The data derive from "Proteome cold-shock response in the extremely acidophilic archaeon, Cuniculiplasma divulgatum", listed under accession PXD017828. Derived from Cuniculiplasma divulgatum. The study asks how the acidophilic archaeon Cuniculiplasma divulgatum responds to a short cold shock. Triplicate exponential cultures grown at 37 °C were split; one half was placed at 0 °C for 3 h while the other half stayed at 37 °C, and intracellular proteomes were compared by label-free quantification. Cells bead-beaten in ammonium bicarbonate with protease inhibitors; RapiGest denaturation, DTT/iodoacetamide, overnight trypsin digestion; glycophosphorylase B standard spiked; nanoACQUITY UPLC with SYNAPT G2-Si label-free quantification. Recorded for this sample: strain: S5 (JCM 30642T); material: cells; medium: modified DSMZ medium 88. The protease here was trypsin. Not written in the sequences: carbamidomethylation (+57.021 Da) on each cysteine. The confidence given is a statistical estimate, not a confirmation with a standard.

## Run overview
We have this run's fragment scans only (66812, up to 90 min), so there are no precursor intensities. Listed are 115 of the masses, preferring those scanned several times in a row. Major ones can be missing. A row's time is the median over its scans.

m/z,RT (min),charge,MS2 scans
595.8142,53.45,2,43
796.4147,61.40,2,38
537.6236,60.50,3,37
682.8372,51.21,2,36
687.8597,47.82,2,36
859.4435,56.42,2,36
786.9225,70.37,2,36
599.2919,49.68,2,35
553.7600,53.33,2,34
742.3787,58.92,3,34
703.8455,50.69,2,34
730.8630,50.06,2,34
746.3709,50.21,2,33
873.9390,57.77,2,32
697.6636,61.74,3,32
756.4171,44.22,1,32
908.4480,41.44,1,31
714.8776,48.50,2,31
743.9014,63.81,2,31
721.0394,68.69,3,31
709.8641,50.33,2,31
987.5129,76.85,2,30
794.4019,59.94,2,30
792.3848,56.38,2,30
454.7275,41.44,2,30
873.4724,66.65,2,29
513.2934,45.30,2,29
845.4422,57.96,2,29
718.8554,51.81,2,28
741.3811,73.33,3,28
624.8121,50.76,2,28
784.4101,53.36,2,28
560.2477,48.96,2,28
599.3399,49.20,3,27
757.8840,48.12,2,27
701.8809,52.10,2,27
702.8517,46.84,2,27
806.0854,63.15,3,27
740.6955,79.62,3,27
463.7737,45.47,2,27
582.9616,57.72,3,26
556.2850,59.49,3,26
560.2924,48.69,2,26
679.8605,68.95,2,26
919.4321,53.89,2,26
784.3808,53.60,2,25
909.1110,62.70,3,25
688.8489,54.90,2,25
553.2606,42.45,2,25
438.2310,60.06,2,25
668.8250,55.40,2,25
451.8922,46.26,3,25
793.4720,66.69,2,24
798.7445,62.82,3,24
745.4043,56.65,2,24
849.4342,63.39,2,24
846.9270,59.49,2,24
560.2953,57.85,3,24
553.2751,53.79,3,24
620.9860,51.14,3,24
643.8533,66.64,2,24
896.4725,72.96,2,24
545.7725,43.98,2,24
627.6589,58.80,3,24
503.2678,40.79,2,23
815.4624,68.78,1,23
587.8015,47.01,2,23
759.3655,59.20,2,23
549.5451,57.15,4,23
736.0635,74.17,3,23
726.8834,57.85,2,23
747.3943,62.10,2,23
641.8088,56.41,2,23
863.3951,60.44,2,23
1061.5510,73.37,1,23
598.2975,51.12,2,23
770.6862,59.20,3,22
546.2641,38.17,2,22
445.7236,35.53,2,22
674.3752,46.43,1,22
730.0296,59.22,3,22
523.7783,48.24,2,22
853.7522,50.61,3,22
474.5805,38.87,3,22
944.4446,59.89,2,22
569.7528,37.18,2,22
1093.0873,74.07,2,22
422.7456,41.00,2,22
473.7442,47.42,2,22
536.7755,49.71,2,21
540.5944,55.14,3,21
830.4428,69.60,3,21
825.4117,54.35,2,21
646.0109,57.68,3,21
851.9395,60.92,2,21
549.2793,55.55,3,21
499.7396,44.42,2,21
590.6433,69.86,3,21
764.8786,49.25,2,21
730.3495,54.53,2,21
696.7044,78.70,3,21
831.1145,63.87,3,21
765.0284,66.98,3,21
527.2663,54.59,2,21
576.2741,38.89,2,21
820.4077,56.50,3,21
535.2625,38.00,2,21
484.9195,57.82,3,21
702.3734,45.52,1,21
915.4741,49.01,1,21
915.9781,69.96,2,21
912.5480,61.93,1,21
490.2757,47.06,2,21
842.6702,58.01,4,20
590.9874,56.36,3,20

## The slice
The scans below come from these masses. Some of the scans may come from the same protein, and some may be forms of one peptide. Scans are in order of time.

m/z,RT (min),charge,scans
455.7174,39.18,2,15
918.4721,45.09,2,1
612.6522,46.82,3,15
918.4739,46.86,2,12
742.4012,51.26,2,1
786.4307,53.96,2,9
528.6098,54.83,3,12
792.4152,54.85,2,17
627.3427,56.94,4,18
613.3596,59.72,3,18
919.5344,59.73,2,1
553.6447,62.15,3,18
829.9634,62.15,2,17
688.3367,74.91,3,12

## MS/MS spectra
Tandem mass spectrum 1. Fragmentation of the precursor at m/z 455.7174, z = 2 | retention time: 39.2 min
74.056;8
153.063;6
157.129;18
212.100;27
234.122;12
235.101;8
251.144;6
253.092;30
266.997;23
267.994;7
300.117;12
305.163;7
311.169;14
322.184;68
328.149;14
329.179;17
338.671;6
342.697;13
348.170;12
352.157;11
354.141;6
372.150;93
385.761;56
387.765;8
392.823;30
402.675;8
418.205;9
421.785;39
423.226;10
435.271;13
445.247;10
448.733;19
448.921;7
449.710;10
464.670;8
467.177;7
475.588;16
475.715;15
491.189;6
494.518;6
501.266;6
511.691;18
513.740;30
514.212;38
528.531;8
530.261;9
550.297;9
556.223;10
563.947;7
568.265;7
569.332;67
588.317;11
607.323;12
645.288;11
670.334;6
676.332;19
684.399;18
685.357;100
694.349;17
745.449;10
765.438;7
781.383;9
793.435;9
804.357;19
Peptide: ESSGDFIR
Match probability: 0.90
From: A-type ATP synthase subunit A (atpA, A0A1N5S1F9)
Matched peaks:
74.056;8 unassigned
153.063;6 unassigned
157.129;18 unassigned
212.100;27 unassigned
234.122;12 unassigned
235.101;8 unassigned
251.144;6 unassigned
253.092;30 unassigned
266.997;23 unassigned
267.994;7 unassigned
300.117;12 unassigned
305.163;7 unassigned
311.169;14 unassigned
322.184;68 unassigned
328.149;14 unassigned
329.179;17 unassigned
338.671;6 y6-18^2
342.697;13 unassigned
348.170;12 unassigned
352.157;11 unassigned
354.141;6 unassigned
372.150;93 unassigned
385.761;56 unassigned
387.765;8 unassigned
392.823;30 unassigned
402.675;8 unassigned
418.205;9 unassigned
421.785;39 unassigned
423.226;10 unassigned
435.271;13 y3
445.247;10 unassigned
448.733;19 unassigned
448.921;7 unassigned
449.710;10 unassigned
464.670;8 unassigned
467.177;7 unassigned
475.588;16 unassigned
475.715;15 unassigned
491.189;6 unassigned
494.518;6 unassigned
501.266;6 unassigned
511.691;18 unassigned
513.740;30 unassigned
514.212;38 unassigned
528.531;8 unassigned
530.261;9 unassigned
550.297;9 y4
556.223;10 unassigned
563.947;7 unassigned
568.265;7 unassigned
569.332;67 unassigned
588.317;11 unassigned
607.323;12 y5
645.288;11 unassigned
670.334;6 unassigned
676.332;19 unassigned
684.399;18 unassigned
685.357;100 unassigned
694.349;17 y6
745.449;10 unassigned
765.438;7 unassigned
781.383;9 y7
793.435;9 unassigned
804.357;19 unassigned

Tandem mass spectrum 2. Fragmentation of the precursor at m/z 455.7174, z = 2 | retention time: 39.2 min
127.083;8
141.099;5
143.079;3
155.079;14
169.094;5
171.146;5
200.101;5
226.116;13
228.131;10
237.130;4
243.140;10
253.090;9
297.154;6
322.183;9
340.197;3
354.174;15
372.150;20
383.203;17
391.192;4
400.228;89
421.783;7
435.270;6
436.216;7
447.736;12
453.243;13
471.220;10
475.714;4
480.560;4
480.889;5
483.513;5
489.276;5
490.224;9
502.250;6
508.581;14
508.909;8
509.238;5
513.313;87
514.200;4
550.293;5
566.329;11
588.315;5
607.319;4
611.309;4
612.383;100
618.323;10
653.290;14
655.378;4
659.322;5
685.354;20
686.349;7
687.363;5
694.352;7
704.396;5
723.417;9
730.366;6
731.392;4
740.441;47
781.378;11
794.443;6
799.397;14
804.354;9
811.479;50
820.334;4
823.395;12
The same precursor as scan 1 and at about the same time. Recurring here: scan 1's y3, y4, y5, y6 and y7.
Peptide: ESSGDFIR
Match probability: 0.90
From: A-type ATP synthase subunit A (atpA, A0A1N5S1F9)
Matched peaks:
127.083;8 unassigned
141.099;5 unassigned
143.079;3 unassigned
155.079;14 unassigned
169.094;5 unassigned
171.146;5 unassigned
200.101;5 unassigned
226.116;13 unassigned
228.131;10 unassigned
237.130;4 unassigned
243.140;10 unassigned
253.090;9 unassigned
297.154;6 unassigned
322.183;9 unassigned
340.197;3 unassigned
354.174;15 unassigned
372.150;20 unassigned
383.203;17 unassigned
391.192;4 y7^2
400.228;89 unassigned
421.783;7 unassigned
435.270;6 y3
436.216;7 unassigned
447.736;12 unassigned
453.243;13 unassigned
471.220;10 unassigned
475.714;4 unassigned
480.560;4 unassigned
480.889;5 unassigned
483.513;5 unassigned
489.276;5 unassigned
490.224;9 unassigned
502.250;6 unassigned
508.581;14 unassigned
508.909;8 unassigned
509.238;5 unassigned
513.313;87 unassigned
514.200;4 unassigned
550.293;5 y4
566.329;11 unassigned
588.315;5 unassigned
607.319;4 y5
611.309;4 unassigned
612.383;100 unassigned
618.323;10 unassigned
653.290;14 unassigned
655.378;4 unassigned
659.322;5 unassigned
685.354;20 unassigned
686.349;7 unassigned
687.363;5 unassigned
694.352;7 y6
704.396;5 unassigned
723.417;9 unassigned
730.366;6 unassigned
731.392;4 unassigned
740.441;47 unassigned
781.378;11 y7
794.443;6 unassigned
799.397;14 unassigned
804.354;9 unassigned
811.479;50 unassigned
820.334;4 unassigned
823.395;12 unassigned

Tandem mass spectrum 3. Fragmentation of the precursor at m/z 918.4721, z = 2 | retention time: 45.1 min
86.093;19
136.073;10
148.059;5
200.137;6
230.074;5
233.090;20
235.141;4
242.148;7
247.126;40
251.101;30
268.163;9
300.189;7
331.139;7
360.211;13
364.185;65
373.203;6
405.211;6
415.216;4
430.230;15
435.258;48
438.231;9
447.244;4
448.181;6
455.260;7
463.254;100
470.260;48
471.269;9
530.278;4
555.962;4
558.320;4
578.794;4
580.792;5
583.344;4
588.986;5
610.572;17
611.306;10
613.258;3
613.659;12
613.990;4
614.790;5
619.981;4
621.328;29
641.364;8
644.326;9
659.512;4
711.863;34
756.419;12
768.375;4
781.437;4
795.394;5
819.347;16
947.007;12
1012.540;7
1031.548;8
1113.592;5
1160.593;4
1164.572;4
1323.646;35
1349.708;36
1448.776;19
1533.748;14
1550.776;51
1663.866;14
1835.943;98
Peptide: ATIQVYEDTSGIKPGEK
Match probability: 0.99
From: A-type ATP synthase subunit A (atpA, A0A1N5S1F9)
Matched peaks:
86.093;19 unassigned
136.073;10 unassigned
148.059;5 unassigned
200.137;6 unassigned
230.074;5 unassigned
233.090;20 unassigned
235.141;4 unassigned
242.148;7 unassigned
247.126;40 unassigned
251.101;30 unassigned
268.163;9 b3-18
300.189;7 unassigned
331.139;7 unassigned
360.211;13 unassigned
364.185;65 unassigned
373.203;6 unassigned
405.211;6 unassigned
415.216;4 unassigned
430.230;15 y4
435.258;48 unassigned
438.231;9 unassigned
447.244;4 unassigned
448.181;6 unassigned
455.260;7 unassigned
463.254;100 unassigned
470.260;48 unassigned
471.269;9 unassigned
530.278;4 unassigned
555.962;4 unassigned
558.320;4 y5
578.794;4 unassigned
580.792;5 y11^2
583.344;4 unassigned
588.986;5 unassigned
610.572;17 unassigned
611.306;10 unassigned
613.258;3 unassigned
613.659;12 unassigned
613.990;4 unassigned
614.790;5 unassigned
619.981;4 unassigned
621.328;29 unassigned
641.364;8 unassigned
644.326;9 unassigned
659.512;4 unassigned
711.863;34 y13^2
756.419;12 unassigned
768.375;4 unassigned
781.437;4 unassigned
795.394;5 unassigned
819.347;16 unassigned
947.007;12 unassigned
1012.540;7 unassigned
1031.548;8 y10
1113.592;5 unassigned
1160.593;4 y11
1164.572;4 unassigned
1323.646;35 y12
1349.708;36 unassigned
1448.776;19 unassigned
1533.748;14 y14-17
1550.776;51 y14
1663.866;14 y15
1835.943;98 p

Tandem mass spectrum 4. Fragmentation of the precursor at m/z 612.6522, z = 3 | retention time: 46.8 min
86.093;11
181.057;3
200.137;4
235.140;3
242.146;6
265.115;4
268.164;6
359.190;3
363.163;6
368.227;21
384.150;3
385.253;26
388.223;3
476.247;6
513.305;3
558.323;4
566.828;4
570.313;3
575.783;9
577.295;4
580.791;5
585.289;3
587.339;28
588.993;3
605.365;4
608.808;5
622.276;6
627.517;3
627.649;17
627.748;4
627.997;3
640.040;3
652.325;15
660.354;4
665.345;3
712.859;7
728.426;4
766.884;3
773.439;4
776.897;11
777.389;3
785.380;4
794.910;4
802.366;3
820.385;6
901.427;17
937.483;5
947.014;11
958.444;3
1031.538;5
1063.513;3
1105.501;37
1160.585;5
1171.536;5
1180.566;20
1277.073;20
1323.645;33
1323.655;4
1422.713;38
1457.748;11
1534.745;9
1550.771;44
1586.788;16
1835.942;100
Same neutral mass as scan 3, in a different charge state, but 2 min later. Shared peaks include that scan's y5, y10, y11, y11^2, y12 and y14.
Peptide: ATIQVYEDTSGIKPGEK
Match probability: 0.90
From: A-type ATP synthase subunit A (atpA, A0A1N5S1F9)
Matched peaks:
86.093;11 unassigned
181.057;3 unassigned
200.137;4 unassigned
235.140;3 unassigned
242.146;6 unassigned
265.115;4 unassigned
268.164;6 b3-18
359.190;3 TSGI internal
363.163;6 unassigned
368.227;21 unassigned
384.150;3 unassigned
385.253;26 unassigned
388.223;3 unassigned
476.247;6 unassigned
513.305;3 b5
558.323;4 y5
566.828;4 unassigned
570.313;3 unassigned
575.783;9 unassigned
577.295;4 unassigned
580.791;5 y11^2
585.289;3 unassigned
587.339;28 unassigned
588.993;3 unassigned
605.365;4 unassigned
608.808;5 unassigned
622.276;6 unassigned
627.517;3 unassigned
627.649;17 unassigned
627.748;4 unassigned
627.997;3 unassigned
640.040;3 unassigned
652.325;15 unassigned
660.354;4 unassigned
665.345;3 unassigned
712.859;7 unassigned
728.426;4 y7
766.884;3 y14-18^2
773.439;4 unassigned
776.897;11 unassigned
777.389;3 unassigned
785.380;4 unassigned
794.910;4 unassigned
802.366;3 unassigned
820.385;6 unassigned
901.427;17 unassigned
937.483;5 unassigned
947.014;11 unassigned
958.444;3 unassigned
1031.538;5 y10
1063.513;3 unassigned
1105.501;37 unassigned
1160.585;5 y11
1171.536;5 unassigned
1180.566;20 unassigned
1277.073;20 unassigned
1323.645;33 y12
1323.655;4 unassigned
1422.713;38 y13
1457.748;11 unassigned
1534.745;9 unassigned
1550.771;44 y14
1586.788;16 unassigned
1835.942;100 p

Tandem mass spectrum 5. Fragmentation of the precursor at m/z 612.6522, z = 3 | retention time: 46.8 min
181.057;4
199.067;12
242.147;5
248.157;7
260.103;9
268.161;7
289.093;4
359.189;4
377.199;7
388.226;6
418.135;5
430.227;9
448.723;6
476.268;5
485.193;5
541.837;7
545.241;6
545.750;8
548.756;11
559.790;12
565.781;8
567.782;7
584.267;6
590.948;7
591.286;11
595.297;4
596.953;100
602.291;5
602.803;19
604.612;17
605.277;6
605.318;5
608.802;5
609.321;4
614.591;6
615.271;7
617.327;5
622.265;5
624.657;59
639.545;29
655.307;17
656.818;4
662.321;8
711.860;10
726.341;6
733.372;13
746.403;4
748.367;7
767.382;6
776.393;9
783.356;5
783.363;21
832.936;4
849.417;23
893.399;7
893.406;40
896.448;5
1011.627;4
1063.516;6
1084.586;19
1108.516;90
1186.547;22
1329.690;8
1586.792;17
Peptide: ATIQVYEDTSGIKPGEK
Match probability: 0.90
From: A-type ATP synthase subunit A (atpA, A0A1N5S1F9)
Matched peaks:
181.057;4 unassigned
199.067;12 unassigned
242.147;5 unassigned
248.157;7 unassigned
260.103;9 unassigned
268.161;7 b3-18
289.093;4 unassigned
359.189;4 unassigned
377.199;7 unassigned
388.226;6 unassigned
418.135;5 unassigned
430.227;9 y4
448.723;6 unassigned
476.268;5 unassigned
485.193;5 unassigned
541.837;7 unassigned
545.241;6 unassigned
545.750;8 unassigned
548.756;11 unassigned
559.790;12 unassigned
565.781;8 unassigned
567.782;7 unassigned
584.267;6 unassigned
590.948;7 unassigned
591.286;11 unassigned
595.297;4 unassigned
596.953;100 unassigned
602.291;5 unassigned
602.803;19 unassigned
604.612;17 unassigned
605.277;6 unassigned
605.318;5 unassigned
608.802;5 unassigned
609.321;4 unassigned
614.591;6 unassigned
615.271;7 unassigned
617.327;5 unassigned
622.265;5 unassigned
624.657;59 unassigned
639.545;29 unassigned
655.307;17 unassigned
656.818;4 unassigned
662.321;8 y12^2
711.860;10 y13^2
726.341;6 unassigned
733.372;13 unassigned
746.403;4 unassigned
748.367;7 unassigned
767.382;6 y14-17^2
776.393;9 unassigned
783.356;5 unassigned
783.363;21 unassigned
832.936;4 unassigned
849.417;23 unassigned
893.399;7 unassigned
893.406;40 unassigned
896.448;5 unassigned
1011.627;4 unassigned
1063.516;6 unassigned
1084.586;19 unassigned
1108.516;90 b10
1186.547;22 unassigned
1329.690;8 unassigned
1586.792;17 unassigned

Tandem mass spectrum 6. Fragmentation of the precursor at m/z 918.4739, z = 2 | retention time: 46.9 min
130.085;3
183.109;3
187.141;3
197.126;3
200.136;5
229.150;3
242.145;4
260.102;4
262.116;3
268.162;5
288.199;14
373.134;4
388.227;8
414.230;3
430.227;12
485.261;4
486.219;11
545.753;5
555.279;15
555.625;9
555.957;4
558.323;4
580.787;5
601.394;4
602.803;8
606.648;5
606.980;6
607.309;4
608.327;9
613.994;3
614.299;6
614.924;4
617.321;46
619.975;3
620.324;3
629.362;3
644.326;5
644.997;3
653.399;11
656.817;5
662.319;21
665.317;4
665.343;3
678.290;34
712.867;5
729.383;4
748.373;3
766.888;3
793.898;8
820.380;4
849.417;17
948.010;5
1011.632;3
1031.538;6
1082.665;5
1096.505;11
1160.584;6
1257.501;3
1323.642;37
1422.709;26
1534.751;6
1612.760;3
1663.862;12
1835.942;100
The same neutral mass as scan 4, at another charge and at about the same time. Shared peaks include that scan's y5, y10, y11, y11^2, y12 and y13.
Peptide: ATIQVYEDTSGIKPGEK
Match probability: 0.90
From: A-type ATP synthase subunit A (atpA, A0A1N5S1F9)
Matched peaks:
130.085;3 y1-17
183.109;3 unassigned
187.141;3 unassigned
197.126;3 unassigned
200.136;5 unassigned
229.150;3 unassigned
242.145;4 unassigned
260.102;4 unassigned
262.116;3 unassigned
268.162;5 b3-18
288.199;14 unassigned
373.134;4 unassigned
388.227;8 unassigned
414.230;3 b4
430.227;12 y4
485.261;4 unassigned
486.219;11 unassigned
545.753;5 unassigned
555.279;15 unassigned
555.625;9 unassigned
555.957;4 unassigned
558.323;4 y5
580.787;5 y11^2
601.394;4 unassigned
602.803;8 unassigned
606.648;5 unassigned
606.980;6 unassigned
607.309;4 unassigned
608.327;9 unassigned
613.994;3 unassigned
614.299;6 unassigned
614.924;4 unassigned
617.321;46 unassigned
619.975;3 unassigned
620.324;3 unassigned
629.362;3 unassigned
644.326;5 unassigned
644.997;3 unassigned
653.399;11 y6-18
656.817;5 unassigned
662.319;21 y12^2
665.317;4 unassigned
665.343;3 unassigned
678.290;34 unassigned
712.867;5 unassigned
729.383;4 unassigned
748.373;3 unassigned
766.888;3 y14-18^2
793.898;8 unassigned
820.380;4 unassigned
849.417;17 unassigned
948.010;5 unassigned
1011.632;3 unassigned
1031.538;6 y10
1082.665;5 unassigned
1096.505;11 unassigned
1160.584;6 y11
1257.501;3 unassigned
1323.642;37 y12
1422.709;26 y13
1534.751;6 unassigned
1612.760;3 unassigned
1663.862;12 y15
1835.942;100 p

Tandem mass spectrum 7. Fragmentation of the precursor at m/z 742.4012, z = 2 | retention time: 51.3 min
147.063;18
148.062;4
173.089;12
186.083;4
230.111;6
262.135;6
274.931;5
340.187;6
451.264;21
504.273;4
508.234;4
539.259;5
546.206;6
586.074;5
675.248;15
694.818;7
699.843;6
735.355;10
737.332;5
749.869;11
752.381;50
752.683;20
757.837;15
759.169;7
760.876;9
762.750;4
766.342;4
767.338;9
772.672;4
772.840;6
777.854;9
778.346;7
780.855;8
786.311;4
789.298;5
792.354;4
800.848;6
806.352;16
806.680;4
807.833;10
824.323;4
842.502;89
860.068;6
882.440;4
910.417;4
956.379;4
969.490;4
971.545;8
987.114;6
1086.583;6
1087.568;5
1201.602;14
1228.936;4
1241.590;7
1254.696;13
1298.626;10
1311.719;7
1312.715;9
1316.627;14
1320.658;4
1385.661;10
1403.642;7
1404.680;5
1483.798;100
Peptide: no peptide assigned

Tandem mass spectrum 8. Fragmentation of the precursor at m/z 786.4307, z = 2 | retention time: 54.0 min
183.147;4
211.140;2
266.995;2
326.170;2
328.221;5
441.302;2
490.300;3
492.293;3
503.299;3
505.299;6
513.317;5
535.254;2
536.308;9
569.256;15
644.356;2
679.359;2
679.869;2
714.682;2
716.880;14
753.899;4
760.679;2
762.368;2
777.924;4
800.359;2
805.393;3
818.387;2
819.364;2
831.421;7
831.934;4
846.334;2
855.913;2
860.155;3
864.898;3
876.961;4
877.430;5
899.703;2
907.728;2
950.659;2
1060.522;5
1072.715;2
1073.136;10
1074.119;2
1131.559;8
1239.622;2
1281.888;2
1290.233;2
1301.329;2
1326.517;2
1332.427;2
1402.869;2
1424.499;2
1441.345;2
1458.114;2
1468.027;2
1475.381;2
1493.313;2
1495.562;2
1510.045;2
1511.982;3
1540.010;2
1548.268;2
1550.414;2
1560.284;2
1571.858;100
Peptide: TILIANTSNMPVAAR
Match probability: 0.90
From: A-type ATP synthase subunit A (atpA, A0A1N5S1F9)
Matched peaks:
183.147;4 unassigned
211.140;2 unassigned
266.995;2 unassigned
326.170;2 unassigned
328.221;5 b3
441.302;2 b4
490.300;3 unassigned
492.293;3 unassigned
503.299;3 unassigned
505.299;6 unassigned
513.317;5 y5
535.254;2 unassigned
536.308;9 unassigned
569.256;15 unassigned
644.356;2 y6
679.359;2 y13^2
679.869;2 unassigned
714.682;2 unassigned
716.880;14 unassigned
753.899;4 unassigned
760.679;2 unassigned
762.368;2 unassigned
777.924;4 p-17^2
800.359;2 unassigned
805.393;3 unassigned
818.387;2 unassigned
819.364;2 unassigned
831.421;7 unassigned
831.934;4 unassigned
846.334;2 unassigned
855.913;2 unassigned
860.155;3 unassigned
864.898;3 unassigned
876.961;4 unassigned
877.430;5 unassigned
899.703;2 unassigned
907.728;2 unassigned
950.659;2 unassigned
1060.522;5 y10
1072.715;2 unassigned
1073.136;10 unassigned
1074.119;2 unassigned
1131.559;8 y11
1239.622;2 unassigned
1281.888;2 unassigned
1290.233;2 unassigned
1301.329;2 unassigned
1326.517;2 unassigned
1332.427;2 unassigned
1402.869;2 unassigned
1424.499;2 unassigned
1441.345;2 unassigned
1458.114;2 unassigned
1468.027;2 unassigned
1475.381;2 unassigned
1493.313;2 unassigned
1495.562;2 unassigned
1510.045;2 unassigned
1511.982;3 unassigned
1540.010;2 unassigned
1548.268;2 unassigned
1550.414;2 unassigned
1560.284;2 unassigned
1571.858;100 p

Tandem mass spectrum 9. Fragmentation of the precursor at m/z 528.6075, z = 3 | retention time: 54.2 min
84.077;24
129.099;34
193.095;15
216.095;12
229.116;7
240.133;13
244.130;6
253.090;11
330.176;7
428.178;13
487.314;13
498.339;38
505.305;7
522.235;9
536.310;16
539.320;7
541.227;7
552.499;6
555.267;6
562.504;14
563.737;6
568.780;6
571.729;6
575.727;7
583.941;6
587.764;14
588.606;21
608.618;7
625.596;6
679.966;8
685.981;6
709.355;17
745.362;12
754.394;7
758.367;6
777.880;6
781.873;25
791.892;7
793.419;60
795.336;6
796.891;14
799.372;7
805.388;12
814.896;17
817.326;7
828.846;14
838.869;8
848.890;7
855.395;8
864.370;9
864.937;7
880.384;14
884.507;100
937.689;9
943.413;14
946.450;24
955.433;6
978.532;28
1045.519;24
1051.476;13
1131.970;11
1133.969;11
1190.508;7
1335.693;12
Peptide: VSGPVVVAEDIENQK
Match probability: 0.60
From: A-type ATP synthase subunit A (atpA, A0A1N5S1F9), if the peptide is right
Matched peaks:
84.077;24 unassigned
129.099;34 unassigned
193.095;15 unassigned
216.095;12 unassigned
229.116;7 unassigned
240.133;13 unassigned
244.130;6 b3
253.090;11 unassigned
330.176;7 unassigned
428.178;13 unassigned
487.314;13 unassigned
498.339;38 unassigned
505.305;7 unassigned
522.235;9 unassigned
536.310;16 unassigned
539.320;7 b6
541.227;7 unassigned
552.499;6 unassigned
555.267;6 unassigned
562.504;14 unassigned
563.737;6 unassigned
568.780;6 unassigned
571.729;6 unassigned
575.727;7 unassigned
583.941;6 unassigned
587.764;14 unassigned
588.606;21 unassigned
608.618;7 unassigned
625.596;6 unassigned
679.966;8 unassigned
685.981;6 unassigned
709.355;17 unassigned
745.362;12 unassigned
754.394;7 unassigned
758.367;6 unassigned
777.880;6 unassigned
781.873;25 unassigned
791.892;7 unassigned
793.419;60 unassigned
795.336;6 unassigned
796.891;14 unassigned
799.372;7 unassigned
805.388;12 unassigned
814.896;17 unassigned
817.326;7 unassigned
828.846;14 unassigned
838.869;8 unassigned
848.890;7 unassigned
855.395;8 unassigned
864.370;9 unassigned
864.937;7 unassigned
880.384;14 unassigned
884.507;100 unassigned
937.689;9 unassigned
943.413;14 unassigned
946.450;24 y8
955.433;6 unassigned
978.532;28 unassigned
1045.519;24 y9
1051.476;13 unassigned
1131.970;11 unassigned
1133.969;11 unassigned
1190.508;7 unassigned
1335.693;12 unassigned

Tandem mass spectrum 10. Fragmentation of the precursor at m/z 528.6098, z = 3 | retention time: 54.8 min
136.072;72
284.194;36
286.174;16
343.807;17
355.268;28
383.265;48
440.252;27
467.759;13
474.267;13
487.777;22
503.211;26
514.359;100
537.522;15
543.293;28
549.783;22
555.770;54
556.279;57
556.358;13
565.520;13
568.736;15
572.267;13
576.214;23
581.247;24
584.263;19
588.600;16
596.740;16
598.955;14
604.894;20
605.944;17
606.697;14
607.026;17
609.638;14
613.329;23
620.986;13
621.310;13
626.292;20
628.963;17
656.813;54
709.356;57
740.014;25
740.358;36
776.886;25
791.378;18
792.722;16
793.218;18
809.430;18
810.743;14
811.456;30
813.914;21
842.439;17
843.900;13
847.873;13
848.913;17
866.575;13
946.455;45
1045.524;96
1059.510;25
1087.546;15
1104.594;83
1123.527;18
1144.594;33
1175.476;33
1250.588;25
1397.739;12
Peptide: VSGPVVVAEDIENQK
Match probability: 0.90
From: A-type ATP synthase subunit A (atpA, A0A1N5S1F9)
Matched peaks:
136.072;72 unassigned
284.194;36 unassigned
286.174;16 unassigned
343.807;17 unassigned
355.268;28 unassigned
383.265;48 unassigned
440.252;27 b5
467.759;13 unassigned
474.267;13 unassigned
487.777;22 unassigned
503.211;26 unassigned
514.359;100 unassigned
537.522;15 unassigned
543.293;28 unassigned
549.783;22 unassigned
555.770;54 unassigned
556.279;57 unassigned
556.358;13 unassigned
565.520;13 unassigned
568.736;15 unassigned
572.267;13 unassigned
576.214;23 unassigned
581.247;24 unassigned
584.263;19 unassigned
588.600;16 unassigned
596.740;16 unassigned
598.955;14 unassigned
604.894;20 unassigned
605.944;17 unassigned
606.697;14 unassigned
607.026;17 unassigned
609.638;14 unassigned
613.329;23 y5-18
620.986;13 unassigned
621.310;13 unassigned
626.292;20 unassigned
628.963;17 unassigned
656.813;54 unassigned
709.356;57 unassigned
740.014;25 unassigned
740.358;36 unassigned
776.886;25 unassigned
791.378;18 unassigned
792.722;16 unassigned
793.218;18 unassigned
809.430;18 unassigned
810.743;14 unassigned
811.456;30 unassigned
813.914;21 unassigned
842.439;17 unassigned
843.900;13 unassigned
847.873;13 unassigned
848.913;17 unassigned
866.575;13 unassigned
946.455;45 y8
1045.524;96 y9
1059.510;25 unassigned
1087.546;15 unassigned
1104.594;83 unassigned
1123.527;18 unassigned
1144.594;33 y10
1175.476;33 unassigned
1250.588;25 unassigned
1397.739;12 y13

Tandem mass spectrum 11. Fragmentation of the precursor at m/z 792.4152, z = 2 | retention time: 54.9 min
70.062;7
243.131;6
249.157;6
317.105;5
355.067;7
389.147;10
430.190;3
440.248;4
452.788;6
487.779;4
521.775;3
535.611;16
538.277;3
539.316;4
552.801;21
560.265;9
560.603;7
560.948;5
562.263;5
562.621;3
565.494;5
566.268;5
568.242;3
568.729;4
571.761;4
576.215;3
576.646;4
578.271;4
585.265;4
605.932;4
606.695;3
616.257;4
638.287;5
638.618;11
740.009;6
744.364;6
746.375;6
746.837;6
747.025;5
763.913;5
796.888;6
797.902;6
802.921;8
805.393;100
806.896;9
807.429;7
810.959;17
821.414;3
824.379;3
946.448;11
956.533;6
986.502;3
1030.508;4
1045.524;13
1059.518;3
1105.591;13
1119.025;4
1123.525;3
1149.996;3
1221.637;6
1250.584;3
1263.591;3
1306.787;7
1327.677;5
Same neutral mass as scan 10, at another charge and at about the same time. Recurring here: scan 10's b5, y8 and y9.
Peptide: VSGPVVVAEDIENQK
Match probability: 0.90
From: A-type ATP synthase subunit A (atpA, A0A1N5S1F9)
Matched peaks:
70.062;7 unassigned
243.131;6 unassigned
249.157;6 unassigned
317.105;5 unassigned
355.067;7 unassigned
389.147;10 unassigned
430.190;3 unassigned
440.248;4 b5
452.788;6 unassigned
487.779;4 unassigned
521.775;3 unassigned
535.611;16 unassigned
538.277;3 unassigned
539.316;4 b6
552.801;21 unassigned
560.265;9 unassigned
560.603;7 unassigned
560.948;5 unassigned
562.263;5 unassigned
562.621;3 unassigned
565.494;5 unassigned
566.268;5 unassigned
568.242;3 unassigned
568.729;4 unassigned
571.761;4 unassigned
576.215;3 unassigned
576.646;4 unassigned
578.271;4 unassigned
585.265;4 unassigned
605.932;4 unassigned
606.695;3 unassigned
616.257;4 unassigned
638.287;5 unassigned
638.618;11 unassigned
740.009;6 unassigned
744.364;6 unassigned
746.375;6 y6
746.837;6 unassigned
747.025;5 unassigned
763.913;5 unassigned
796.888;6 unassigned
797.902;6 unassigned
802.921;8 unassigned
805.393;100 unassigned
806.896;9 unassigned
807.429;7 unassigned
810.959;17 unassigned
821.414;3 unassigned
824.379;3 unassigned
946.448;11 y8
956.533;6 unassigned
986.502;3 unassigned
1030.508;4 unassigned
1045.524;13 y9
1059.518;3 unassigned
1105.591;13 unassigned
1119.025;4 unassigned
1123.525;3 unassigned
1149.996;3 unassigned
1221.637;6 unassigned
1250.584;3 unassigned
1263.591;3 unassigned
1306.787;7 unassigned
1327.677;5 unassigned

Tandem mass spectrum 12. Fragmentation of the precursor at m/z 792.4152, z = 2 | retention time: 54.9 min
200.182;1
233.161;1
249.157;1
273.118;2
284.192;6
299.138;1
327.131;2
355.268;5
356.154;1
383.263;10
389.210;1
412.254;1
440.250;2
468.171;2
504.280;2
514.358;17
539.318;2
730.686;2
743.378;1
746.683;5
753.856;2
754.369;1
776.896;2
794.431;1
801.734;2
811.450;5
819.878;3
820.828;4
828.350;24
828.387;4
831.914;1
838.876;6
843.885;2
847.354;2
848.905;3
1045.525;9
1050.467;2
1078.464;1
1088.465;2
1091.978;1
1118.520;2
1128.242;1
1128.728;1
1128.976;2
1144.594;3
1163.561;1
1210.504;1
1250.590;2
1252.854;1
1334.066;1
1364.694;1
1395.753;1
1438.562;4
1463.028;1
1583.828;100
The same precursor as scan 11 and at about the same time. Recurring here: scan 11's b5, b6 and y9.
Peptide: VSGPVVVAEDIENQK
Match probability: 0.60
From: A-type ATP synthase subunit A (atpA, A0A1N5S1F9), if the peptide is right
Matched peaks:
200.182;1 unassigned
233.161;1 unassigned
249.157;1 unassigned
273.118;2 unassigned
284.192;6 unassigned
299.138;1 unassigned
327.131;2 unassigned
355.268;5 unassigned
356.154;1 unassigned
383.263;10 unassigned
389.210;1 y3
412.254;1 a5
440.250;2 b5
468.171;2 unassigned
504.280;2 unassigned
514.358;17 unassigned
539.318;2 b6
730.686;2 unassigned
743.378;1 unassigned
746.683;5 unassigned
753.856;2 unassigned
754.369;1 unassigned
776.896;2 unassigned
794.431;1 unassigned
801.734;2 unassigned
811.450;5 unassigned
819.878;3 unassigned
820.828;4 unassigned
828.350;24 unassigned
828.387;4 unassigned
831.914;1 unassigned
838.876;6 unassigned
843.885;2 unassigned
847.354;2 unassigned
848.905;3 unassigned
1045.525;9 y9
1050.467;2 unassigned
1078.464;1 unassigned
1088.465;2 unassigned
1091.978;1 unassigned
1118.520;2 unassigned
1128.242;1 unassigned
1128.728;1 unassigned
1128.976;2 unassigned
1144.594;3 y10
1163.561;1 unassigned
1210.504;1 unassigned
1250.590;2 unassigned
1252.854;1 unassigned
1334.066;1 unassigned
1364.694;1 unassigned
1395.753;1 unassigned
1438.562;4 unassigned
1463.028;1 unassigned
1583.828;100 p

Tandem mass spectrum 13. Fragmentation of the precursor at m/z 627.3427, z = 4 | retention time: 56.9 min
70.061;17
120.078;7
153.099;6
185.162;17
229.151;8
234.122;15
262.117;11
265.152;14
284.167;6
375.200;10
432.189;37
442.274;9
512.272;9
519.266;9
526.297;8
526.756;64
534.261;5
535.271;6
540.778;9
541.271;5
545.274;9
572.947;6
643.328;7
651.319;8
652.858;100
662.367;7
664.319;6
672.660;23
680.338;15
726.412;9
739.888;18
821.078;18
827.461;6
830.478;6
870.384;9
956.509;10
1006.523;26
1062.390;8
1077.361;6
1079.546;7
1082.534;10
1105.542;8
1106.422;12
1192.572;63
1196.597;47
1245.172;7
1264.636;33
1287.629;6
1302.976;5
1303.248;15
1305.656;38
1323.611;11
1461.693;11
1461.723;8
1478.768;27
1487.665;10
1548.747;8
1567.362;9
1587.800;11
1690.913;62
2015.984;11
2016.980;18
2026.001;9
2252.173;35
Peptide: KGDDIKPGQILGTVQETSLIEHK
Match probability: 0.90
From: A-type ATP synthase subunit A (atpA, A0A1N5S1F9)
Matched peaks:
70.061;17 unassigned
120.078;7 unassigned
153.099;6 unassigned
185.162;17 unassigned
229.151;8 unassigned
234.122;15 unassigned
262.117;11 unassigned
265.152;14 unassigned
284.167;6 unassigned
375.200;10 unassigned
432.189;37 unassigned
442.274;9 unassigned
512.272;9 unassigned
519.266;9 unassigned
526.297;8 y4
526.756;64 unassigned
534.261;5 unassigned
535.271;6 unassigned
540.778;9 unassigned
541.271;5 unassigned
545.274;9 unassigned
572.947;6 unassigned
643.328;7 unassigned
651.319;8 unassigned
652.858;100 unassigned
662.367;7 b13^2
664.319;6 unassigned
672.660;23 unassigned
680.338;15 unassigned
726.412;9 y6
739.888;18 unassigned
821.078;18 unassigned
827.461;6 y7
830.478;6 unassigned
870.384;9 unassigned
956.509;10 y8
1006.523;26 unassigned
1062.390;8 unassigned
1077.361;6 unassigned
1079.546;7 unassigned
1082.534;10 unassigned
1105.542;8 unassigned
1106.422;12 unassigned
1192.572;63 unassigned
1196.597;47 unassigned
1245.172;7 unassigned
1264.636;33 unassigned
1287.629;6 unassigned
1302.976;5 unassigned
1303.248;15 unassigned
1305.656;38 unassigned
1323.611;11 unassigned
1461.693;11 unassigned
1461.723;8 unassigned
1478.768;27 unassigned
1487.665;10 unassigned
1548.747;8 unassigned
1567.362;9 unassigned
1587.800;11 unassigned
1690.913;62 unassigned
2015.984;11 unassigned
2016.980;18 unassigned
2026.001;9 unassigned
2252.173;35 unassigned

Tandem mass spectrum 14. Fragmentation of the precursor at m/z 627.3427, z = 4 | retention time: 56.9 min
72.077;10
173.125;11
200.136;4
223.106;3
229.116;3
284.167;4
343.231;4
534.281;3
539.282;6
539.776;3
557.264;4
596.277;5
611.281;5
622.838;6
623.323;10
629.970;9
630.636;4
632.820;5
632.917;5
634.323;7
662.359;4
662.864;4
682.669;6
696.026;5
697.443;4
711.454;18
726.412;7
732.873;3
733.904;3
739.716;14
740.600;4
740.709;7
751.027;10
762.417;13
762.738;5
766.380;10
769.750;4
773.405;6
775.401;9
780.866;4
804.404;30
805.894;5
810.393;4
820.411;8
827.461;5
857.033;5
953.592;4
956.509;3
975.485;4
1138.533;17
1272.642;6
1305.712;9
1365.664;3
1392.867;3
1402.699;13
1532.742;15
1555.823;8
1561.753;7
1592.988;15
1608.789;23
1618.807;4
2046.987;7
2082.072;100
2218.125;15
The same precursor as scan 13 and at about the same time. Shared peaks include that scan's b13^2, y6, y7 and y8.
Peptide: KGDDIKPGQILGTVQETSLIEHK
Match probability: 0.90
From: A-type ATP synthase subunit A (atpA, A0A1N5S1F9)
Matched peaks:
72.077;10 unassigned
173.125;11 unassigned
200.136;4 unassigned
223.106;3 unassigned
229.116;3 unassigned
284.167;4 y2
343.231;4 unassigned
534.281;3 y9-17^2
539.282;6 unassigned
539.776;3 unassigned
557.264;4 unassigned
596.277;5 unassigned
611.281;5 unassigned
622.838;6 p-18^4
623.323;10 b18^3
629.970;9 unassigned
630.636;4 unassigned
632.820;5 unassigned
632.917;5 unassigned
634.323;7 y11-17^2
662.359;4 b13^2
662.864;4 b13^2 iso1
682.669;6 unassigned
696.026;5 unassigned
697.443;4 unassigned
711.454;18 unassigned
726.412;7 y6
732.873;3 unassigned
733.904;3 unassigned
739.716;14 unassigned
740.600;4 unassigned
740.709;7 unassigned
751.027;10 unassigned
762.417;13 unassigned
762.738;5 unassigned
766.380;10 unassigned
769.750;4 unassigned
773.405;6 unassigned
775.401;9 unassigned
780.866;4 unassigned
804.404;30 unassigned
805.894;5 unassigned
810.393;4 unassigned
820.411;8 unassigned
827.461;5 y7
857.033;5 unassigned
953.592;4 unassigned
956.509;3 y8
975.485;4 unassigned
1138.533;17 unassigned
1272.642;6 unassigned
1305.712;9 b13-18
1365.664;3 unassigned
1392.867;3 unassigned
1402.699;13 unassigned
1532.742;15 unassigned
1555.823;8 unassigned
1561.753;7 unassigned
1592.988;15 unassigned
1608.789;23 unassigned
1618.807;4 unassigned
2046.987;7 unassigned
2082.072;100 unassigned
2218.125;15 unassigned

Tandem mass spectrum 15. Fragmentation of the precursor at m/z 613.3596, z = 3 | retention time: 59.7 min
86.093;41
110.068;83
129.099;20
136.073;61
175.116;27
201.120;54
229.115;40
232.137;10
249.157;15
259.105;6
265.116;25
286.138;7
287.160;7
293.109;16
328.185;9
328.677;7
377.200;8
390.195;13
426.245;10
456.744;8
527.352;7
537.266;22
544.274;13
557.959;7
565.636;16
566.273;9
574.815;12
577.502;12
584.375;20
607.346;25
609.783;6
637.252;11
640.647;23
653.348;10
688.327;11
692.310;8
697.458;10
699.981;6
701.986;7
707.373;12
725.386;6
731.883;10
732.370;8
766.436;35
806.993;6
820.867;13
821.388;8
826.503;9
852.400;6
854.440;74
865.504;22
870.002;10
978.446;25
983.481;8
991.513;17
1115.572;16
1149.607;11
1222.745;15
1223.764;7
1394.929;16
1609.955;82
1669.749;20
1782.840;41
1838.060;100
Peptide: VETTGKPLSVELGPGLLK
Match probability: 0.90
From: A-type ATP synthase subunit A (atpA, A0A1N5S1F9)
Matched peaks:
86.093;41 unassigned
110.068;83 unassigned
129.099;20 unassigned
136.073;61 unassigned
175.116;27 unassigned
201.120;54 a2
229.115;40 b2
232.137;10 unassigned
249.157;15 unassigned
259.105;6 unassigned
265.116;25 unassigned
286.138;7 unassigned
287.160;7 unassigned
293.109;16 unassigned
328.185;9 unassigned
328.677;7 unassigned
377.200;8 unassigned
390.195;13 unassigned
426.245;10 unassigned
456.744;8 unassigned
527.352;7 y5
537.266;22 unassigned
544.274;13 unassigned
557.959;7 unassigned
565.636;16 unassigned
566.273;9 unassigned
574.815;12 unassigned
577.502;12 unassigned
584.375;20 y6
607.346;25 p-18^3
609.783;6 unassigned
637.252;11 unassigned
640.647;23 unassigned
653.348;10 unassigned
688.327;11 unassigned
692.310;8 unassigned
697.458;10 y7
699.981;6 unassigned
701.986;7 unassigned
707.373;12 unassigned
725.386;6 unassigned
731.883;10 unassigned
732.370;8 unassigned
766.436;35 unassigned
806.993;6 unassigned
820.867;13 unassigned
821.388;8 unassigned
826.503;9 y8
852.400;6 unassigned
854.440;74 unassigned
865.504;22 unassigned
870.002;10 y17^2
978.446;25 unassigned
983.481;8 unassigned
991.513;17 unassigned
1115.572;16 unassigned
1149.607;11 unassigned
1222.745;15 y12
1223.764;7 unassigned
1394.929;16 unassigned
1609.955;82 y16
1669.749;20 unassigned
1782.840;41 unassigned
1838.060;100 p

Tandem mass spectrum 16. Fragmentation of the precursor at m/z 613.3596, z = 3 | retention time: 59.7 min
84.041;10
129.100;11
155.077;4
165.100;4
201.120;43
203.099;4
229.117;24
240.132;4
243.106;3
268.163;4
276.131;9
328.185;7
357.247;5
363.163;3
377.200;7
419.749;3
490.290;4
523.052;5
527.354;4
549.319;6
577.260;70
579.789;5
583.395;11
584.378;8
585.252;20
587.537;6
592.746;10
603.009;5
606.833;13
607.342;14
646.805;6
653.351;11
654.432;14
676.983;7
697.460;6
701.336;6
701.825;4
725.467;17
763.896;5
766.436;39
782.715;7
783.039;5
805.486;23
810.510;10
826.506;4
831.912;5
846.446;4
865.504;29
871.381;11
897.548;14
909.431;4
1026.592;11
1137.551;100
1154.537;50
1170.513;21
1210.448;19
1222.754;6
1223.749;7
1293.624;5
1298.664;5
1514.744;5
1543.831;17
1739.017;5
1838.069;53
The same precursor as scan 15 and at about the same time. The peaks in common include scan 15's b2, y5, y6, y7, y8 and y12.
Peptide: VETTGKPLSVELGPGLLK
Match probability: 0.90
From: A-type ATP synthase subunit A (atpA, A0A1N5S1F9)
Matched peaks:
84.041;10 unassigned
129.100;11 unassigned
155.077;4 unassigned
165.100;4 unassigned
201.120;43 a2
203.099;4 unassigned
229.117;24 b2
240.132;4 unassigned
243.106;3 unassigned
268.163;4 unassigned
276.131;9 unassigned
328.185;7 unassigned
357.247;5 unassigned
363.163;3 unassigned
377.200;7 unassigned
419.749;3 unassigned
490.290;4 unassigned
523.052;5 unassigned
527.354;4 y5
549.319;6 unassigned
577.260;70 unassigned
579.789;5 unassigned
583.395;11 unassigned
584.378;8 y6
585.252;20 unassigned
587.537;6 unassigned
592.746;10 unassigned
603.009;5 unassigned
606.833;13 unassigned
607.342;14 unassigned
646.805;6 unassigned
653.351;11 unassigned
654.432;14 unassigned
676.983;7 unassigned
697.460;6 y7
701.336;6 unassigned
701.825;4 unassigned
725.467;17 unassigned
763.896;5 unassigned
766.436;39 unassigned
782.715;7 unassigned
783.039;5 unassigned
805.486;23 y16^2
810.510;10 unassigned
826.506;4 y8
831.912;5 unassigned
846.446;4 unassigned
865.504;29 unassigned
871.381;11 unassigned
897.548;14 unassigned
909.431;4 unassigned
1026.592;11 unassigned
1137.551;100 unassigned
1154.537;50 unassigned
1170.513;21 unassigned
1210.448;19 unassigned
1222.754;6 y12
1223.749;7 y12 iso1
1293.624;5 unassigned
1298.664;5 unassigned
1514.744;5 unassigned
1543.831;17 unassigned
1739.017;5 y17
1838.069;53 p

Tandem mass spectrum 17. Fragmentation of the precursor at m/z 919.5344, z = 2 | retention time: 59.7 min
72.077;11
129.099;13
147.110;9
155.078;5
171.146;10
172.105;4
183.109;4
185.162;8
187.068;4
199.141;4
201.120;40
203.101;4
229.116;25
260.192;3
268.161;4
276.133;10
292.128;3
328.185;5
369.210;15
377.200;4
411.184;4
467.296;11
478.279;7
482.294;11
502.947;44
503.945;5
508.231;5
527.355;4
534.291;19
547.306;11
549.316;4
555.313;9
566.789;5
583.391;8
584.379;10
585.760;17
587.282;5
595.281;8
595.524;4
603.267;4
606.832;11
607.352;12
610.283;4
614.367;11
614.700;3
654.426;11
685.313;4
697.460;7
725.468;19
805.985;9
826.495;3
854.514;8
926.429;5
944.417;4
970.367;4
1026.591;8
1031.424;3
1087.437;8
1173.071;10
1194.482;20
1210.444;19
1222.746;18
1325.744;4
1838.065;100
The same neutral mass as scan 15, at another charge and at about the same time. Shared peaks include that scan's b2, y5, y6, y7, y8 and y12.
Peptide: VETTGKPLSVELGPGLLK
Match probability: 0.90
From: A-type ATP synthase subunit A (atpA, A0A1N5S1F9)
Matched peaks:
72.077;11 unassigned
129.099;13 unassigned
147.110;9 y1
155.078;5 unassigned
171.146;10 unassigned
172.105;4 unassigned
183.109;4 unassigned
185.162;8 unassigned
187.068;4 unassigned
199.141;4 unassigned
201.120;40 a2
203.101;4 unassigned
229.116;25 b2
260.192;3 y2
268.161;4 unassigned
276.133;10 unassigned
292.128;3 unassigned
328.185;5 unassigned
369.210;15 unassigned
377.200;4 unassigned
411.184;4 unassigned
467.296;11 unassigned
478.279;7 unassigned
482.294;11 unassigned
502.947;44 unassigned
503.945;5 unassigned
508.231;5 unassigned
527.355;4 y5
534.291;19 unassigned
547.306;11 unassigned
549.316;4 unassigned
555.313;9 unassigned
566.789;5 unassigned
583.391;8 unassigned
584.379;10 y6
585.760;17 unassigned
587.282;5 unassigned
595.281;8 unassigned
595.524;4 unassigned
603.267;4 unassigned
606.832;11 unassigned
607.352;12 unassigned
610.283;4 unassigned
614.367;11 unassigned
614.700;3 unassigned
654.426;11 unassigned
685.313;4 unassigned
697.460;7 y7
725.468;19 unassigned
805.985;9 unassigned
826.495;3 y8
854.514;8 unassigned
926.429;5 unassigned
944.417;4 unassigned
970.367;4 unassigned
1026.591;8 unassigned
1031.424;3 unassigned
1087.437;8 unassigned
1173.071;10 unassigned
1194.482;20 unassigned
1210.444;19 unassigned
1222.746;18 y12
1325.744;4 unassigned
1838.065;100 unassigned

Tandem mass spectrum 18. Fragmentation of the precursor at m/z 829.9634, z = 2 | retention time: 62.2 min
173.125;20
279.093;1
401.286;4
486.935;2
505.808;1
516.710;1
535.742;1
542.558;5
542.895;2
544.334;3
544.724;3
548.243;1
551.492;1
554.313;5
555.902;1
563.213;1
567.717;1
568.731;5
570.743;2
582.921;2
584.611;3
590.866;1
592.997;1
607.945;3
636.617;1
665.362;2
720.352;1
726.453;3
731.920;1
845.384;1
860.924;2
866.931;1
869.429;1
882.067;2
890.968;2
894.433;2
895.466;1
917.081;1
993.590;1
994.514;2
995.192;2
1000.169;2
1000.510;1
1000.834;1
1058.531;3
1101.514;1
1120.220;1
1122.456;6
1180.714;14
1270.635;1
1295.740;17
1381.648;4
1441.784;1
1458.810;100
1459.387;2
Peptide: SIYDGIQRPLDIIR
Match probability: 0.90
From: A-type ATP synthase subunit A (atpA, A0A1N5S1F9)
Matched peaks:
173.125;20 unassigned
279.093;1 unassigned
401.286;4 y3
486.935;2 unassigned
505.808;1 y8^2
516.710;1 unassigned
535.742;1 unassigned
542.558;5 unassigned
542.895;2 unassigned
544.334;3 unassigned
544.724;3 unassigned
548.243;1 unassigned
551.492;1 unassigned
554.313;5 unassigned
555.902;1 unassigned
563.213;1 unassigned
567.717;1 unassigned
568.731;5 unassigned
570.743;2 unassigned
582.921;2 unassigned
584.611;3 unassigned
590.866;1 y10^2
592.997;1 unassigned
607.945;3 unassigned
636.617;1 unassigned
665.362;2 unassigned
720.352;1 unassigned
726.453;3 y6
731.920;1 unassigned
845.384;1 unassigned
860.924;2 unassigned
866.931;1 unassigned
869.429;1 unassigned
882.067;2 unassigned
890.968;2 unassigned
894.433;2 unassigned
895.466;1 unassigned
917.081;1 unassigned
993.590;1 y8-17
994.514;2 unassigned
995.192;2 unassigned
1000.169;2 unassigned
1000.510;1 unassigned
1000.834;1 unassigned
1058.531;3 unassigned
1101.514;1 unassigned
1120.220;1 unassigned
1122.456;6 unassigned
1180.714;14 y10
1270.635;1 unassigned
1295.740;17 y11
1381.648;4 unassigned
1441.784;1 y12-17
1458.810;100 y12
1459.387;2 unassigned

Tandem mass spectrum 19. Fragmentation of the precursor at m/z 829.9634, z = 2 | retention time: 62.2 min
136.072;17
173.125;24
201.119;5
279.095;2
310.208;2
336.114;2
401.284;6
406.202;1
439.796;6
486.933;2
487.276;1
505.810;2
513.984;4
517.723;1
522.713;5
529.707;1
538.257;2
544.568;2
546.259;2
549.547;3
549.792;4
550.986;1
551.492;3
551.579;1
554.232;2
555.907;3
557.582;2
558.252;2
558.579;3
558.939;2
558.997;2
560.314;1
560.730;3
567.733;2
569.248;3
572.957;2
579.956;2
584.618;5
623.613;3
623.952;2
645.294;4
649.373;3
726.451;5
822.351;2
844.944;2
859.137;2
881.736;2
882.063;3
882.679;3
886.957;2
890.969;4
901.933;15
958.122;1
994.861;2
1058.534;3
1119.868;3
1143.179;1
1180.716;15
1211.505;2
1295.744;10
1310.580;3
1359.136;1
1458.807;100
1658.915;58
Same precursor as scan 18 and at about the same time. The peaks in common include scan 18's y3, y6, y8^2, y10, y11 and y12.
Peptide: SIYDGIQRPLDIIR
Match probability: 0.90
From: A-type ATP synthase subunit A (atpA, A0A1N5S1F9)
Matched peaks:
136.072;17 unassigned
173.125;24 unassigned
201.119;5 unassigned
279.095;2 unassigned
310.208;2 unassigned
336.114;2 unassigned
401.284;6 y3
406.202;1 unassigned
439.796;6 unassigned
486.933;2 unassigned
487.276;1 unassigned
505.810;2 y8^2
513.984;4 unassigned
517.723;1 unassigned
522.713;5 unassigned
529.707;1 unassigned
538.257;2 unassigned
544.568;2 unassigned
546.259;2 unassigned
549.547;3 unassigned
549.792;4 unassigned
550.986;1 unassigned
551.492;3 unassigned
551.579;1 unassigned
554.232;2 unassigned
555.907;3 unassigned
557.582;2 unassigned
558.252;2 unassigned
558.579;3 unassigned
558.939;2 unassigned
558.997;2 unassigned
560.314;1 unassigned
560.730;3 unassigned
567.733;2 unassigned
569.248;3 unassigned
572.957;2 unassigned
579.956;2 unassigned
584.618;5 unassigned
623.613;3 unassigned
623.952;2 unassigned
645.294;4 unassigned
649.373;3 unassigned
726.451;5 y6
822.351;2 unassigned
844.944;2 unassigned
859.137;2 unassigned
881.736;2 unassigned
882.063;3 unassigned
882.679;3 unassigned
886.957;2 unassigned
890.969;4 unassigned
901.933;15 unassigned
958.122;1 unassigned
994.861;2 unassigned
1058.534;3 unassigned
1119.868;3 unassigned
1143.179;1 unassigned
1180.716;15 y10
1211.505;2 unassigned
1295.744;10 y11
1310.580;3 unassigned
1359.136;1 unassigned
1458.807;100 y12
1658.915;58 p

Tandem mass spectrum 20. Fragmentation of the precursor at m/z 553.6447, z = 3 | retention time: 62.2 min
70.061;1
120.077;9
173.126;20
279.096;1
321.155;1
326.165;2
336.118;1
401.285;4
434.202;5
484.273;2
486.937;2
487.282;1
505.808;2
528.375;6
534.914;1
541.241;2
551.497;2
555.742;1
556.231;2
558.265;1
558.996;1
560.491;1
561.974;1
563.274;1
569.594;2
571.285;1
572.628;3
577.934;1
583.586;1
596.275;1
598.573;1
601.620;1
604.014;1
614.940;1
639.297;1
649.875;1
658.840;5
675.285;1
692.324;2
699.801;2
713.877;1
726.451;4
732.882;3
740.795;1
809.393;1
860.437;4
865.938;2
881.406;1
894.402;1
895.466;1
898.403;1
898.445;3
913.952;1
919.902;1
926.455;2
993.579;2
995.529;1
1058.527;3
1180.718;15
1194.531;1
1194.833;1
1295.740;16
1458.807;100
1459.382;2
The same neutral mass as scan 18, at another charge and at about the same time. The peaks in common include that scan's y3, y6, y8^2, y10, y11 and y12.
Peptide: SIYDGIQRPLDIIR
Match probability: 0.90
From: A-type ATP synthase subunit A (atpA, A0A1N5S1F9)
Matched peaks:
70.061;1 unassigned
120.077;9 unassigned
173.126;20 a2
279.096;1 YD internal
321.155;1 unassigned
326.165;2 unassigned
336.118;1 YDG internal
401.285;4 y3
434.202;5 unassigned
484.273;2 unassigned
486.937;2 y12^3
487.282;1 unassigned
505.808;2 y8^2
528.375;6 unassigned
534.914;1 unassigned
541.241;2 unassigned
551.497;2 unassigned
555.742;1 unassigned
556.231;2 unassigned
558.265;1 unassigned
558.996;1 unassigned
560.491;1 unassigned
561.974;1 unassigned
563.274;1 unassigned
569.594;2 unassigned
571.285;1 unassigned
572.628;3 unassigned
577.934;1 unassigned
583.586;1 unassigned
596.275;1 unassigned
598.573;1 unassigned
601.620;1 unassigned
604.014;1 unassigned
614.940;1 unassigned
639.297;1 unassigned
649.875;1 unassigned
658.840;5 unassigned
675.285;1 unassigned
692.324;2 unassigned
699.801;2 unassigned
713.877;1 unassigned
726.451;4 y6
732.882;3 unassigned
740.795;1 unassigned
809.393;1 unassigned
860.437;4 unassigned
865.938;2 unassigned
881.406;1 unassigned
894.402;1 unassigned
895.466;1 unassigned
898.403;1 unassigned
898.445;3 unassigned
913.952;1 unassigned
919.902;1 unassigned
926.455;2 unassigned
993.579;2 y8-17
995.529;1 unassigned
1058.527;3 unassigned
1180.718;15 y10
1194.531;1 unassigned
1194.833;1 unassigned
1295.740;16 y11
1458.807;100 y12
1459.382;2 unassigned

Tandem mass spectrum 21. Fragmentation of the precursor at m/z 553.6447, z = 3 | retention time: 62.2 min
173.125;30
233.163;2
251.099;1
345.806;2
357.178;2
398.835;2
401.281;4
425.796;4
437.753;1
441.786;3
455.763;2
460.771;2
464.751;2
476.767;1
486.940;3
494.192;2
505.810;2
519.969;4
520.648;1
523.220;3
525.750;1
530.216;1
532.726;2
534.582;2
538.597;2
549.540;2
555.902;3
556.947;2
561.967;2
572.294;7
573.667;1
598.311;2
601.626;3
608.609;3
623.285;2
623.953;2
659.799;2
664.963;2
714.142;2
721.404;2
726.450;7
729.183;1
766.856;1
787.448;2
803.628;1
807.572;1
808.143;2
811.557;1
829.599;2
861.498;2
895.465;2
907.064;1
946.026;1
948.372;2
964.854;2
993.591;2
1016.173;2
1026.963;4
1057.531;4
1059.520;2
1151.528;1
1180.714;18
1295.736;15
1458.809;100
The same precursor as scan 20 and at about the same time. Shared peaks include scan 20's y3, y6, y8^2, y10, y11, y12 and y12^3.
Peptide: SIYDGIQRPLDIIR
Match probability: 0.99
From: A-type ATP synthase subunit A (atpA, A0A1N5S1F9)
Matched peaks:
173.125;30 a2
233.163;2 unassigned
251.099;1 unassigned
345.806;2 unassigned
357.178;2 unassigned
398.835;2 unassigned
401.281;4 y3
425.796;4 unassigned
437.753;1 unassigned
441.786;3 y7^2
455.763;2 unassigned
460.771;2 unassigned
464.751;2 unassigned
476.767;1 unassigned
486.940;3 y12^3
494.192;2 unassigned
505.810;2 y8^2
519.969;4 unassigned
520.648;1 unassigned
523.220;3 unassigned
525.750;1 unassigned
530.216;1 unassigned
532.726;2 unassigned
534.582;2 unassigned
538.597;2 unassigned
549.540;2 unassigned
555.902;3 unassigned
556.947;2 unassigned
561.967;2 unassigned
572.294;7 unassigned
573.667;1 unassigned
598.311;2 unassigned
601.626;3 unassigned
608.609;3 unassigned
623.285;2 unassigned
623.953;2 unassigned
659.799;2 unassigned
664.963;2 unassigned
714.142;2 unassigned
721.404;2 y12-17^2
726.450;7 y6
729.183;1 unassigned
766.856;1 unassigned
787.448;2 unassigned
803.628;1 unassigned
807.572;1 unassigned
808.143;2 unassigned
811.557;1 unassigned
829.599;2 unassigned
861.498;2 unassigned
895.465;2 unassigned
907.064;1 unassigned
946.026;1 unassigned
948.372;2 unassigned
964.854;2 unassigned
993.591;2 y8-17
1016.173;2 unassigned
1026.963;4 unassigned
1057.531;4 unassigned
1059.520;2 unassigned
1151.528;1 unassigned
1180.714;18 y10
1295.736;15 y11
1458.809;100 y12

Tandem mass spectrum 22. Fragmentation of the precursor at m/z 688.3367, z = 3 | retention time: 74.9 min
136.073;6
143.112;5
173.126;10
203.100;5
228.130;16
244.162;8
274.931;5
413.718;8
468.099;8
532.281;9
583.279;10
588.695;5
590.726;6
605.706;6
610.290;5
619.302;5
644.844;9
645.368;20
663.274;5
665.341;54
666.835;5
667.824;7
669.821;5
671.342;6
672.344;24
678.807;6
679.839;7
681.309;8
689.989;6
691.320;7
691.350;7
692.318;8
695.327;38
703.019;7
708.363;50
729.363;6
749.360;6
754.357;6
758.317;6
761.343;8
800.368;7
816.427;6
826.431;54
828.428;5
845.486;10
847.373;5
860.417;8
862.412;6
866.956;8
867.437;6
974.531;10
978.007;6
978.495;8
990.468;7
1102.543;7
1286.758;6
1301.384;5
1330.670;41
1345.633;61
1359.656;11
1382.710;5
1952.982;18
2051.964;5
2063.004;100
Peptide: GNEMTEILTTFPELQDPK
Match probability: 0.90
From: A-type ATP synthase subunit A (atpA, A0A1N5S1F9)
Matched peaks:
136.073;6 unassigned
143.112;5 unassigned
173.126;10 unassigned
203.100;5 unassigned
228.130;16 unassigned
244.162;8 y2
274.931;5 unassigned
413.718;8 y7^2
468.099;8 unassigned
532.281;9 unassigned
583.279;10 unassigned
588.695;5 unassigned
590.726;6 unassigned
605.706;6 unassigned
610.290;5 unassigned
619.302;5 unassigned
644.844;9 y11^2
645.368;20 unassigned
663.274;5 unassigned
665.341;54 unassigned
666.835;5 unassigned
667.824;7 unassigned
669.821;5 unassigned
671.342;6 unassigned
672.344;24 unassigned
678.807;6 unassigned
679.839;7 unassigned
681.309;8 unassigned
689.989;6 unassigned
691.320;7 unassigned
691.350;7 unassigned
692.318;8 unassigned
695.327;38 unassigned
703.019;7 unassigned
708.363;50 unassigned
729.363;6 y6
749.360;6 unassigned
754.357;6 unassigned
758.317;6 b7-17
761.343;8 unassigned
800.368;7 unassigned
816.427;6 y14^2
826.431;54 y7
828.428;5 unassigned
845.486;10 unassigned
847.373;5 unassigned
860.417;8 unassigned
862.412;6 unassigned
866.956;8 unassigned
867.437;6 unassigned
974.531;10 unassigned
978.007;6 unassigned
978.495;8 unassigned
990.468;7 unassigned
1102.543;7 unassigned
1286.758;6 unassigned
1301.384;5 unassigned
1330.670;41 unassigned
1345.633;61 unassigned
1359.656;11 unassigned
1382.710;5 unassigned
1952.982;18 unassigned
2051.964;5 unassigned
2063.004;100 p

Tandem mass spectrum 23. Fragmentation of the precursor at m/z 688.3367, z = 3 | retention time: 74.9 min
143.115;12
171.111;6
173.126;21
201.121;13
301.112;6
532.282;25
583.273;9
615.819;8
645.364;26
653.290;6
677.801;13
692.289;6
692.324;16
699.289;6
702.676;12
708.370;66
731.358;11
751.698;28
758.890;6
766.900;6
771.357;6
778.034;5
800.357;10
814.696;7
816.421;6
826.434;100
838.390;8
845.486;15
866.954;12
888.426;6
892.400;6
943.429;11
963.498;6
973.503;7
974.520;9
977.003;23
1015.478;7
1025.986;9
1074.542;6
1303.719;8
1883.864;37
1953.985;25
Peptide: GNEMTEILTTFPELQDPK
Match probability: 0.90
From: A-type ATP synthase subunit A (atpA, A0A1N5S1F9)
Matched peaks:
143.115;12 unassigned
171.111;6 unassigned
173.126;21 unassigned
201.121;13 unassigned
301.112;6 b3
532.282;25 unassigned
583.273;9 PELQD internal
615.819;8 unassigned
645.364;26 unassigned
653.290;6 unassigned
677.801;13 unassigned
692.289;6 unassigned
692.324;16 unassigned
699.289;6 unassigned
702.676;12 unassigned
708.370;66 unassigned
731.358;11 unassigned
751.698;28 unassigned
758.890;6 unassigned
766.900;6 unassigned
771.357;6 unassigned
778.034;5 unassigned
800.357;10 unassigned
814.696;7 unassigned
816.421;6 y14^2
826.434;100 y7
838.390;8 unassigned
845.486;15 unassigned
866.954;12 unassigned
888.426;6 b8
892.400;6 unassigned
943.429;11 unassigned
963.498;6 unassigned
973.503;7 y8
974.520;9 unassigned
977.003;23 unassigned
1015.478;7 unassigned
1025.986;9 unassigned
1074.542;6 y9
1303.719;8 unassigned
1883.864;37 unassigned
1953.985;25 unassigned

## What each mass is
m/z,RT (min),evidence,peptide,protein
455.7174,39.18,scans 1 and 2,ESSGDFIR,atpA
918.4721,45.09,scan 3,ATIQVYEDTSGIKPGEK,atpA
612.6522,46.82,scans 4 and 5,ATIQVYEDTSGIKPGEK,atpA
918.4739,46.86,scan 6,ATIQVYEDTSGIKPGEK,atpA
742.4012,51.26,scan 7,unknown,-
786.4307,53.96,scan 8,TILIANTSNMPVAAR,atpA
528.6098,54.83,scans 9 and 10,VSGPVVVAEDIENQK,atpA
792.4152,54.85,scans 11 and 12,VSGPVVVAEDIENQK,atpA
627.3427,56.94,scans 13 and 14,KGDDIKPGQILGTVQETSLIEHK,atpA
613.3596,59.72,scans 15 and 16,VETTGKPLSVELGPGLLK,atpA
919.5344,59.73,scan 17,VETTGKPLSVELGPGLLK,atpA
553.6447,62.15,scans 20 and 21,SIYDGIQRPLDIIR,atpA
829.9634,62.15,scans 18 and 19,SIYDGIQRPLDIIR,atpA
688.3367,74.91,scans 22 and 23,GNEMTEILTTFPELQDPK,atpA

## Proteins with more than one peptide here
- Scans 1, 2, 3, 4, 5, 6, 8, 10, 11, 13, 14, 15, 16, 17, 18, 19, 20, 21, 22 and 23: 8 peptides of A-type ATP synthase subunit A (atpA, A0A1N5S1F9). These scans cover residues 7-21, 45-101, 123-145, 260-277 and 286-300 of its 584 residues. Scans 9 and 12 may belong here too.